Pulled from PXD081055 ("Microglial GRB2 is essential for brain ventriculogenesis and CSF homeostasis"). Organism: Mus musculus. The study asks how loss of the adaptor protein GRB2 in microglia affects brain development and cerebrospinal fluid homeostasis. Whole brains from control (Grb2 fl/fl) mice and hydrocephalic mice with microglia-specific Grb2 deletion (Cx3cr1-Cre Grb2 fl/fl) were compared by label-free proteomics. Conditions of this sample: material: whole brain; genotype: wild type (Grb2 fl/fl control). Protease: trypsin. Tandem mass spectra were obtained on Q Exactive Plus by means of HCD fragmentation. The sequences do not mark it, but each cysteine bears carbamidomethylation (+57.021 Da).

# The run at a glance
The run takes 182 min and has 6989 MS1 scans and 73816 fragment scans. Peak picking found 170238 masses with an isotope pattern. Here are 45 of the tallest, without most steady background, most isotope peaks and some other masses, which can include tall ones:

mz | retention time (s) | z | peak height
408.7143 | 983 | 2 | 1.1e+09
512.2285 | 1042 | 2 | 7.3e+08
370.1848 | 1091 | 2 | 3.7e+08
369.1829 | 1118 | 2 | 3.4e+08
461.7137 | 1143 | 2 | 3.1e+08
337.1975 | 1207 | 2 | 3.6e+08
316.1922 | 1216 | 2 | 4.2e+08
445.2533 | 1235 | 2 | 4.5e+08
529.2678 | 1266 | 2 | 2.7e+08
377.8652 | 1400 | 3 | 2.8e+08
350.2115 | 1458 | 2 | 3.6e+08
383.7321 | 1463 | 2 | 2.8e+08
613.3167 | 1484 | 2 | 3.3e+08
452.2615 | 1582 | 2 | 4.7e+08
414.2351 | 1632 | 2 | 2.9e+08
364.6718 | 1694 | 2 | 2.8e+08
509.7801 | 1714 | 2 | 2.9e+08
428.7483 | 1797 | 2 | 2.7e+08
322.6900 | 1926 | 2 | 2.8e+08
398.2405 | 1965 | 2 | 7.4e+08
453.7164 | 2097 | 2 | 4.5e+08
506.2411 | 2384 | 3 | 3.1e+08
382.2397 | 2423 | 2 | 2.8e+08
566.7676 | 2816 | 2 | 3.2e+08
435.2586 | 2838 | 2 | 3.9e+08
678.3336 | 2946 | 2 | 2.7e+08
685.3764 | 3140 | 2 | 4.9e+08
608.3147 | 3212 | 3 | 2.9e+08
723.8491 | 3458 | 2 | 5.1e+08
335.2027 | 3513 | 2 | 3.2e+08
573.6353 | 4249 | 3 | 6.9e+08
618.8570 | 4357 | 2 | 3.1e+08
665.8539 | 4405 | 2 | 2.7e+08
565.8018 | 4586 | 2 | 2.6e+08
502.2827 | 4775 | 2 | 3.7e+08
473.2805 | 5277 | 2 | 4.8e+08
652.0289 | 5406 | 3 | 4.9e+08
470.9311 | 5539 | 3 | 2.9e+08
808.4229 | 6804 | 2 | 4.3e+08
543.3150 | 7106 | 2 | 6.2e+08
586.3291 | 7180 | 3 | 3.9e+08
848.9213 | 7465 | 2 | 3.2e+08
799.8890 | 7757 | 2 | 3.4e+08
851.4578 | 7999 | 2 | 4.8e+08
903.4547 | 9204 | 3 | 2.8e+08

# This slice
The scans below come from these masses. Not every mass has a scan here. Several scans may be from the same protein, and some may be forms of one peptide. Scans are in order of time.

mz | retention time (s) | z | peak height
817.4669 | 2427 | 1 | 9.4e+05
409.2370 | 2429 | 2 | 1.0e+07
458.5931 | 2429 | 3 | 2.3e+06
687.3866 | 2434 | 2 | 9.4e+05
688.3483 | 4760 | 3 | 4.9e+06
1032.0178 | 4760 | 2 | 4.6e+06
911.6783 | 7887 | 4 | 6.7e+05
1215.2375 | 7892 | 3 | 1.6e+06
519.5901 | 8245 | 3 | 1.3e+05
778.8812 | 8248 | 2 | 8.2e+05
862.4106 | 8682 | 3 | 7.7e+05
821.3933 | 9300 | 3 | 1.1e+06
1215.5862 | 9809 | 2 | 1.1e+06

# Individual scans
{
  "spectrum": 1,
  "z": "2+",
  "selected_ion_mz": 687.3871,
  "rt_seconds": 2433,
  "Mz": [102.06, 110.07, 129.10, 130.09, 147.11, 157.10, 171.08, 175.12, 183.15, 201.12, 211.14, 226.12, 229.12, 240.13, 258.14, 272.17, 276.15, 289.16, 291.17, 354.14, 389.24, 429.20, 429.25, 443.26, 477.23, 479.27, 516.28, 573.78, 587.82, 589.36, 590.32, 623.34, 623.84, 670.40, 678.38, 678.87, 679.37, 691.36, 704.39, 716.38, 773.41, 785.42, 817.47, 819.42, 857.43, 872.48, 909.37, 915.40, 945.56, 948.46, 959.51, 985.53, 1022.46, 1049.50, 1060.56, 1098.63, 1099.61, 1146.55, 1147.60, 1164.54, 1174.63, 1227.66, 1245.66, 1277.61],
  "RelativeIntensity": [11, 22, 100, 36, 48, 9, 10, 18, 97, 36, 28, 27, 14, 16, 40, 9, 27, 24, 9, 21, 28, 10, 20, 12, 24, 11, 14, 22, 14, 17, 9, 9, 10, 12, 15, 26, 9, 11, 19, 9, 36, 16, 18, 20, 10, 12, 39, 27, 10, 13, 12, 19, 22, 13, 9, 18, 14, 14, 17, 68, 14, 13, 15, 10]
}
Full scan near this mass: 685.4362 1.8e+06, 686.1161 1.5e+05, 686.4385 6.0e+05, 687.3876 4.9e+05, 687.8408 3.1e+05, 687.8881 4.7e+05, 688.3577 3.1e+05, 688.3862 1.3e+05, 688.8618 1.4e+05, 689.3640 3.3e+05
Peptide call: KANDKLDTVLEK
Estimated confidence: very strong, 99%
Peak identities: y1 (147.11); y2 (276.15); y3 (389.24); y5 (589.36); y6 (704.39); y7 (817.47); y8 (945.56); y10 (1174.63); y10^2 (587.82); y11 (1245.66); y11^2 (623.34); b4 (429.20); b7 (785.42); b9 (985.53); b10 (1098.63); b11 (1227.66); y1-H2O (129.10); y1-NH3 (130.09); y2-H2O (258.14); prec-H2O^2 (678.38); prec-NH3^2 (678.87); immonium E (102.06); y11^2 M+1 (623.84)
Probable co-eluting peptide: VESTSVGSISPGGAK, charge 2, m/z 688.36; its peaks: b2 (229.12); y5 (429.25); y6 (516.28); y9 (773.41); y10 (872.48); y11 (959.51); y12 (1060.56); y13 (1147.60)

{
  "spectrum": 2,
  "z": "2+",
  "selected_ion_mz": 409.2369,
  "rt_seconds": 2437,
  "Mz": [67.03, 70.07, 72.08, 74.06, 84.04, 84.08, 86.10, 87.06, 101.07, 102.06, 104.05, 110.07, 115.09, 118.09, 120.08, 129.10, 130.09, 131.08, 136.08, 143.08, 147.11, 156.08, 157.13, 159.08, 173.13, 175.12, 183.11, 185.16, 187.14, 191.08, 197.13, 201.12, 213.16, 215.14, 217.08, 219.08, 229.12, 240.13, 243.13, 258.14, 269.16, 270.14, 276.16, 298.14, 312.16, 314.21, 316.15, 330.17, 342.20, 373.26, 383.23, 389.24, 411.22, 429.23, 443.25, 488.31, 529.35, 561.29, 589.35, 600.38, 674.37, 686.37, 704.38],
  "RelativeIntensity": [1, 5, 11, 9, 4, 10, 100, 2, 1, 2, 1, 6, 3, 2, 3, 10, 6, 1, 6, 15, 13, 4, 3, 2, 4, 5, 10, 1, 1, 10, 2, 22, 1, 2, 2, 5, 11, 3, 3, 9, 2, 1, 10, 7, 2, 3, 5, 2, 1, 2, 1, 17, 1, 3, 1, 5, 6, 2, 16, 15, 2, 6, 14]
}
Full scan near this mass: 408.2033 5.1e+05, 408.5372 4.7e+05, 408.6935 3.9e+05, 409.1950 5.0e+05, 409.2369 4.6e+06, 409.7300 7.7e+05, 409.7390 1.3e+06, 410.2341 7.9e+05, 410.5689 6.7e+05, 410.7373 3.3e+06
Against scan 1, this peptide measures about 556.30 Da lighter. The peaks in common include that scan's y1, y2, y3, y5 and y6. Moved by the same mass: scan 1's b7 to 229.12 (b2 here), b9 to 429.23 (b4 here).
Peptide call: LDTVLEK
Estimated confidence: very strong, 99%
Peak identities: y1 (147.11); y2 (276.16); y3 (389.24); y4 (488.31); y5 (589.35); y6 (704.38); b2 (229.12); b3 (330.17); b4 (429.23); y1-H2O (129.10); y1-NH3 (130.09); y2-H2O (258.14); y6-H2O (686.37); b3-H2O (312.16); b4-H2O (411.22); a2 (201.12); int VL-CO (185.16); int VL (213.16); int LE-CO (215.14); int DT (217.08); int LE (243.13); int DTV-H2O (298.14); int TVL (314.21); int DTV (316.15); int VLE (342.20); int TVLE (443.25); immonium V (72.08); immonium T (74.06); immonium E-H2O (84.04); immonium K-NH3 (84.08); immonium L/I (86.10); immonium E (102.06)

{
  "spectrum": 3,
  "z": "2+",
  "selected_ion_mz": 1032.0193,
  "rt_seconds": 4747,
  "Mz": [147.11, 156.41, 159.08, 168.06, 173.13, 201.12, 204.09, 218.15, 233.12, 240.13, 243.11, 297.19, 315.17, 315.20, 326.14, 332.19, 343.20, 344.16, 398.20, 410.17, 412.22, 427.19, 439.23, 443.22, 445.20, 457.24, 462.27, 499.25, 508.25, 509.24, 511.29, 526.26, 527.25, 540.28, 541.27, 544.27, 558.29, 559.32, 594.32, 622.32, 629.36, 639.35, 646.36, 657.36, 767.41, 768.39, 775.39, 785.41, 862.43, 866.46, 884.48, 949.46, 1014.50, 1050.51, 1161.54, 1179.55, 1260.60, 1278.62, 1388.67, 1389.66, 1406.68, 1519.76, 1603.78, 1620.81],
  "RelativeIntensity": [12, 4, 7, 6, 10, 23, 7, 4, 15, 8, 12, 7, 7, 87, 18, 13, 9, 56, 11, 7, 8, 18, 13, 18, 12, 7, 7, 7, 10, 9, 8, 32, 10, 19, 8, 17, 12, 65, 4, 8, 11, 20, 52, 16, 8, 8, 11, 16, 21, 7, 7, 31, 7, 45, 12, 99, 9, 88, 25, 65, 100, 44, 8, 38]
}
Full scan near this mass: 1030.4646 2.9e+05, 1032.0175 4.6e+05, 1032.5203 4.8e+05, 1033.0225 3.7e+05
Peptide call: VTGGQTIQVETSSESPFPAK
Estimated confidence: very strong, 99%
Peak identities: y1 (147.11); y2 (218.15); y3 (315.20); y4 (462.27); y5 (559.32); y6 (646.36); y7 (775.39); y8 (862.43); y9 (949.46); y10 (1050.51); y11 (1179.55); y12 (1278.62); y13 (1406.68); y14 (1519.76); y15 (1620.81); b2 (201.12); b4 (315.17); b5 (443.22); b6 (544.27); b7 (657.36); b8 (785.41); b9 (884.48); y3-H2O (297.19); y11-H2O (1161.54); y12-H2O (1260.60); y13-H2O (1388.67); y13-NH3 (1389.66); y15-NH3 (1603.78); b3-H2O (240.13); b6-H2O (526.26); b7-H2O (639.35); b8-H2O (767.41); b8-NH3 (768.39); a2 (173.13); a7 (629.36); int TG (159.08); int GGQ (243.11); int QTI (343.20); int TGGQ (344.16)

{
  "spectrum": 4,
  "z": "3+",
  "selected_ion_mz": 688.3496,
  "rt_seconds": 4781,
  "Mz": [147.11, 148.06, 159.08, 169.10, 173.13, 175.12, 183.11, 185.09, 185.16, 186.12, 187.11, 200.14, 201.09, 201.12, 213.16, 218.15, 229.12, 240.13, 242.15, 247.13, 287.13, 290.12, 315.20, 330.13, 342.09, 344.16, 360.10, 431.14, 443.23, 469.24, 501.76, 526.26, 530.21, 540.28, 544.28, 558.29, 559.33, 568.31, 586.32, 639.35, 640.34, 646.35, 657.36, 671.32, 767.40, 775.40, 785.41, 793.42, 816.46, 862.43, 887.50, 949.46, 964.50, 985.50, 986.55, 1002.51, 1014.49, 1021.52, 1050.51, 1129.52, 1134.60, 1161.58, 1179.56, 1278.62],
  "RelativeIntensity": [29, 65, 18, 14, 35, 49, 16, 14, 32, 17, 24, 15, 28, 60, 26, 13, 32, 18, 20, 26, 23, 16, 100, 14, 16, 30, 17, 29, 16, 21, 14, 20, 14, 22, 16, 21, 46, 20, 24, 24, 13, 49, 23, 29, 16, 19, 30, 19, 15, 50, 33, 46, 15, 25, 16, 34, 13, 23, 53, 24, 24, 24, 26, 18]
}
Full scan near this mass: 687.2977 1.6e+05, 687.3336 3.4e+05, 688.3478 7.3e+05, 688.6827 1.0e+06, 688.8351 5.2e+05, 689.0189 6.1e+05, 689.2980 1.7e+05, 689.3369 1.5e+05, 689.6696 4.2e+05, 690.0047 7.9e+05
Same neutral mass as scan 3, in a different charge state. Shared peaks include that scan's y5, y6, y7, y8, y9, y10, y11 and y12.
Peptide call: VTGGQTIQVETSSESPFPAK
Estimated confidence: very strong, 99%
Peak identities: y1 (147.11); y2 (218.15); y3 (315.20); y5 (559.33); y6 (646.35); y7 (775.40); y8 (862.43); y9 (949.46); y10 (1050.51); y11 (1179.56); y12 (1278.62); b2 (201.12); b5 (443.23); b7 (657.36); b8 (785.41); y2-H2O (200.14); b2-H2O (183.11); b3-H2O (240.13); b6-H2O (526.26); b7-H2O (639.35); b8-H2O (767.40); a2 (173.13); int TG (159.08); int PA (169.10); int SP (185.09); int VE (229.12); int IQ (242.15); int GQT (287.13); int TGGQ (344.16)

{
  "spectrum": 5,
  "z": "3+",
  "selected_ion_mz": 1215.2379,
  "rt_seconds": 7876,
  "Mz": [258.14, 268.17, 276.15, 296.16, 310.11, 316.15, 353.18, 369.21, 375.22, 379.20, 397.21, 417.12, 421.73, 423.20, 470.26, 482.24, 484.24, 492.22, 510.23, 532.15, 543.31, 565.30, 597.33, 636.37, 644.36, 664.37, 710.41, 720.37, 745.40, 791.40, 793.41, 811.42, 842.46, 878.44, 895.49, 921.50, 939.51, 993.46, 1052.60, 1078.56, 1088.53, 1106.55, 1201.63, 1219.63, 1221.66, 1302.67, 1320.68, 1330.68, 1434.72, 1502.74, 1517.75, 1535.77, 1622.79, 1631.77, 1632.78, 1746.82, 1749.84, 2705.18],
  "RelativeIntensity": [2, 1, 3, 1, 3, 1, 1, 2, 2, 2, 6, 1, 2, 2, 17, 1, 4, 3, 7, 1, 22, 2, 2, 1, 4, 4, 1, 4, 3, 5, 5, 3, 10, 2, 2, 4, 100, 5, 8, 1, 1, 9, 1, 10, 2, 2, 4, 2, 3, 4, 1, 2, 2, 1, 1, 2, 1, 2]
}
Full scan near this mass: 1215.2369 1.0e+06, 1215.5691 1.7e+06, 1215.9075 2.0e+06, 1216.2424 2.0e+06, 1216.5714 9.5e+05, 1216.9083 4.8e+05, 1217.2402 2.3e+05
Peptide call: GHDLSPLASDILTNTSGSMDEGDDYLPPTTPAVEK
Estimated confidence: very strong, 99%
Peak identities: y2 (276.15); y3 (375.22); y5 (543.31); y6 (644.36); y7 (745.40); y8 (842.46); y8^2 (421.73); y9 (939.51); y9^2 (470.26); y10 (1052.60); y12 (1330.68); y14 (1502.74); y15 (1631.77); y16 (1746.82); b3 (310.11); b4 (423.20); b5 (510.23); b7 (720.37); b8 (791.40); b9 (878.44); b10 (993.46); b11 (1106.55); b12 (1219.63); b13 (1320.68); b14 (1434.72); b15 (1535.77); b16 (1622.79); b26 (2705.18); y2-H2O (258.14); y9-H2O (921.50); b5-H2O (492.22); b12-H2O (1201.63); b13-H2O (1302.67); b15-H2O (1517.75); b18-NH3 (1749.84); a5 (482.24); a11 (1078.56); int PAV (268.17); int PPT (296.16); int DLS (316.15); int SPLA (369.21); int PPTT (397.21); int DEGD (417.12); int PLASD (484.24); int PPTTPA (565.30); int PLASDI (597.33); y15 M+1 (1632.78)

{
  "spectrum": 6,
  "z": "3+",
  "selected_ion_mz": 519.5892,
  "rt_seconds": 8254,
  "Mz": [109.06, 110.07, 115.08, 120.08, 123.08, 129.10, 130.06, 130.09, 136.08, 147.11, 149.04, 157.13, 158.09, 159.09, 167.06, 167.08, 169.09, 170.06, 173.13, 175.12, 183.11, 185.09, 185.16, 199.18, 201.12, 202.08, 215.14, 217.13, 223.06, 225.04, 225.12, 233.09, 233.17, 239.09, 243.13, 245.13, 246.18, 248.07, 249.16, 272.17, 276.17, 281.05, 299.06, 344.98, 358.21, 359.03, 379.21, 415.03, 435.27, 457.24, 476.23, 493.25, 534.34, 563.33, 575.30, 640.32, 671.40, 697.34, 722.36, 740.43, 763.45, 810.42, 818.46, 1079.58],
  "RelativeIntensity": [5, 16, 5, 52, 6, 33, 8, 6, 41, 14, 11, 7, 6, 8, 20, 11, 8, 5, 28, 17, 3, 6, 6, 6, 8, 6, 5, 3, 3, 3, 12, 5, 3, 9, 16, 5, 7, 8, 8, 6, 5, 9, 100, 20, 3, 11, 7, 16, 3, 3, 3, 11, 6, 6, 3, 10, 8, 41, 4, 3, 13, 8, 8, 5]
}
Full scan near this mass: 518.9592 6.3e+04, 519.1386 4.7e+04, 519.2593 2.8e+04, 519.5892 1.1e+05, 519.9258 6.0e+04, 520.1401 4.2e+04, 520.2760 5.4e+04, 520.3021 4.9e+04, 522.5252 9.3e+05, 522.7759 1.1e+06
Peptide call: SCLDSIALGFNFGR
Estimated confidence: very strong, 99%
Peak identities: y1 (175.12); y3 (379.21); y4 (493.25); y5 (640.32); y6 (697.34); y7 (810.42); b2 (248.07); y1-NH3 (158.09); y4-NH3 (476.23); immonium F (120.08)

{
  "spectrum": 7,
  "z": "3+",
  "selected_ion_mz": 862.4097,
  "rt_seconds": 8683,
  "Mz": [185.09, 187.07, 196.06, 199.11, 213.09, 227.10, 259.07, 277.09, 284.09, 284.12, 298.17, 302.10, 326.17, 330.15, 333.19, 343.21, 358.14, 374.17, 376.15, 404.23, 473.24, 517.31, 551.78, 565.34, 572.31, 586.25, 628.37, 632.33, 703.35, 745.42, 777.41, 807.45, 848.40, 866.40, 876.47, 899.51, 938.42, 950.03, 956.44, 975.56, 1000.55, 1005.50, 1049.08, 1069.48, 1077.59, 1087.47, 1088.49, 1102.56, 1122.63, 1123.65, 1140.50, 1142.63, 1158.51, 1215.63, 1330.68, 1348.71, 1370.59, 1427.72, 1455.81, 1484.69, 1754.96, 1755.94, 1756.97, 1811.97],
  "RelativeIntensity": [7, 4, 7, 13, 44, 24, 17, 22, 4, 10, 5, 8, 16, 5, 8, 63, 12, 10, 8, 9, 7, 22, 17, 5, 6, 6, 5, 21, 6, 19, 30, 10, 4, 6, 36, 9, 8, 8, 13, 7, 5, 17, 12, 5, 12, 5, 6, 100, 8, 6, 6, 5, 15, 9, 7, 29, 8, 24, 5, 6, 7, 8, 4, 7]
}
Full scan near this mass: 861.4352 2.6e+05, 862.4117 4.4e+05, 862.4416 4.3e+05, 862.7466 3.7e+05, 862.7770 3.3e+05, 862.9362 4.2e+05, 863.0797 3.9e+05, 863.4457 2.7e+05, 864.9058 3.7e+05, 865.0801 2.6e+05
Peptide call: EYYKN[Deamidated]GTVMAPDLPEMLDLAGTR
Estimated confidence: strong, 90%
Peak identities: y3 (333.19); y4 (404.23); y5 (517.31); y6 (632.33); y7 (745.42); y8 (876.47); y9 (1005.50); y10 (1102.56); y10^2 (551.78); y11 (1215.63); y12 (1330.68); y13 (1427.72); b8 (956.44); b10 (1158.51); b12 (1370.59); b4-NH3^2 (284.12); b8-H2O (938.42); b9-H2O (1069.48); b10-H2O (1140.50); int PD-CO (185.09); int PE-CO (199.11); int PD (213.09); int PE (227.10); int PDL (326.17); int PEM (358.14); int EML (374.17); int MLDL (473.24); int PEMLD (586.25)

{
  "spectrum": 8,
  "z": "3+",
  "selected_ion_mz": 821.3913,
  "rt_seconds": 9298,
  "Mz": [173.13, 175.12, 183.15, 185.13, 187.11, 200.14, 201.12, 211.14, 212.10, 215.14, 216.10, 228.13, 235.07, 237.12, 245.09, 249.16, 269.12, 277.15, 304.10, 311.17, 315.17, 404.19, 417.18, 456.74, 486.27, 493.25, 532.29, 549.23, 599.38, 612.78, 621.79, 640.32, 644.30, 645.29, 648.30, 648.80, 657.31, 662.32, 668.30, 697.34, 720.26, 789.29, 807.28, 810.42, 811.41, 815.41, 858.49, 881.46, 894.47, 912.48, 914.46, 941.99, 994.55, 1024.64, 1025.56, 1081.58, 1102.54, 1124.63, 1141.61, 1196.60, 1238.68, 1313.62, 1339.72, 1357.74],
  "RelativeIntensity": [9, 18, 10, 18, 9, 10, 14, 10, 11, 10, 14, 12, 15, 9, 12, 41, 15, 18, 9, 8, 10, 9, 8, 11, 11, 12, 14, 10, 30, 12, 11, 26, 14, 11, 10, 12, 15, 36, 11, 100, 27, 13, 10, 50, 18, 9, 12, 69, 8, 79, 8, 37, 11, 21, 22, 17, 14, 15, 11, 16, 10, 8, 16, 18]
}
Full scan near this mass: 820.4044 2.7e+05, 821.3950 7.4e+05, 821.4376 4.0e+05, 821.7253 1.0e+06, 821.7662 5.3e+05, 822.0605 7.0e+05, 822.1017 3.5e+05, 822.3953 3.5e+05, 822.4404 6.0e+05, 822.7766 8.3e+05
Relative to scan 6, the neutral mass is about 905.41 Da heavier. Recurring here: scan 6's y1, y4, y5, y6 and y7.
Peptide call: SM[Oxidation]SINLPM[Oxidation]SCLDSIALGFNFGR
Estimated confidence: very strong, 99%
Peak identities: y1 (175.12); y4 (493.25); y5 (640.32); y6 (697.34); y7 (810.42); y8 (881.46); y9 (994.55); y10 (1081.58); y11 (1196.60); b2 (235.07); b5 (549.23); b6 (662.32); y10-H2O^2 (532.29); b3-H2O (304.10); b4-H2O (417.18); b6-H2O (644.30); b6-NH3 (645.29); int SIN (315.17); int PM[Oxidation]SCLD (720.26)

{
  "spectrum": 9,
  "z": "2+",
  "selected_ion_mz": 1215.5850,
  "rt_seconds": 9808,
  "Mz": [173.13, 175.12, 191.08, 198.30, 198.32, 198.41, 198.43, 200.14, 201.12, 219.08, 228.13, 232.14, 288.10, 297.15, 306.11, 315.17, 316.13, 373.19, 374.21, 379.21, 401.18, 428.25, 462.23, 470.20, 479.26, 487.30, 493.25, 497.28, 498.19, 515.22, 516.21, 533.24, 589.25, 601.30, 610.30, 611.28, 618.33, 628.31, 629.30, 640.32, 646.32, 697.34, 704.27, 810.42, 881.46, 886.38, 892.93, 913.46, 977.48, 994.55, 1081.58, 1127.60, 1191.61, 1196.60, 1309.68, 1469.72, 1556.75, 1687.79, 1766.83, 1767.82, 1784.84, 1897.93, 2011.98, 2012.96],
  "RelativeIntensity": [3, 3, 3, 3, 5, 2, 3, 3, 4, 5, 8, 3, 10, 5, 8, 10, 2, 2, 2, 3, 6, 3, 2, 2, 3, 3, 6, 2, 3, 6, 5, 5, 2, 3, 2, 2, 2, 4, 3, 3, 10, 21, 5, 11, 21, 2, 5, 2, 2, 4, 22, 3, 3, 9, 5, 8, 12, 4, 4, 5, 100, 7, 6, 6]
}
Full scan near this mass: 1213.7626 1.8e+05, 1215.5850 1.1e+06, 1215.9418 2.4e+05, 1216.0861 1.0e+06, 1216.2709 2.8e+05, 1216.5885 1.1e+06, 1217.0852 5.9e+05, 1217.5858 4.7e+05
Relative to scan 8, this peptide measures about 32.00 Da lighter. Shared peaks include that scan's y4, y5, y6, y7, y8, y9, y10 and y11.
Peptide call: SMSINLPMSCLDSIALGFNFGR
Estimated confidence: very strong, 99%
Peak identities: y1 (175.12); y2 (232.14); y3 (379.21); y4 (493.25); y5 (640.32); y6 (697.34); y7 (810.42); y8 (881.46); y9 (994.55); y10 (1081.58); y11 (1196.60); y12 (1309.68); y13 (1469.72); y14 (1556.75); y15 (1687.79); y16 (1784.84); y16^2 (892.93); y17 (1897.93); y18 (2011.98); b2 (219.08); b3 (306.11); b5 (533.24); b6 (646.32); y16-H2O (1766.83); y16-NH3 (1767.82); b3-H2O (288.10); b4-H2O (401.18); b5-H2O (515.22); b5-NH3 (516.21); b6-H2O (628.31); b6-NH3 (629.30); a2 (191.08); a6 (618.33); int SI-CO (173.13); int IN-CO (200.14); int SI (201.12); int IN (228.13); int SIN-H2O (297.15); int SIN (315.17); int PMS (316.13); int SINL (428.25); int PMSCL (589.25); int PMSCLD (704.27)

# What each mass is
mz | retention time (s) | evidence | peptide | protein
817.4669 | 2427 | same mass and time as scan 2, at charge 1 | LDTVLEK | Map2
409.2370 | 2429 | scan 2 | LDTVLEK | Map2
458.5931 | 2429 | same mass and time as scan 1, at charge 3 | KANDKLDTVLEK | Map2
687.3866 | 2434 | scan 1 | KANDKLDTVLEK | Map2
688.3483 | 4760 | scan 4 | VTGGQTIQVETSSESPFPAK | Map2
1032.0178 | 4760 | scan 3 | VTGGQTIQVETSSESPFPAK | Map2
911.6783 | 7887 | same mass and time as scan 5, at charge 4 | GHDLSPLASDILTNTSGSMDEGDDYLPPTTPAVEK | Map2
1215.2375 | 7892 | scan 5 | GHDLSPLASDILTNTSGSMDEGDDYLPPTTPAVEK | Map2
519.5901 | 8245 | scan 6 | SCLDSIALGFNFGR | Map2
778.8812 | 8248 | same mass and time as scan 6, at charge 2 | SCLDSIALGFNFGR | Map2
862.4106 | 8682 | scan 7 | EYYKN[Deamidated]GTVMAPDLPEMLDLAGTR | Map2
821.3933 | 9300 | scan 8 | SM[Oxidation]SINLPM[Oxidation]SCLDSIALGFNFGR | Map2
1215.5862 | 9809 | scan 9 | SMSINLPMSCLDSIALGFNFGR | Map2

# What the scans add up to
- Scans 1, 2, 3, 4, 5, 6, 7, 8 and 9: 7 peptides of Microtubule-associated protein 2 (Map2, P20357). These scans cover residues 700-756, 776-818 and 957-968 of its 1828 residues.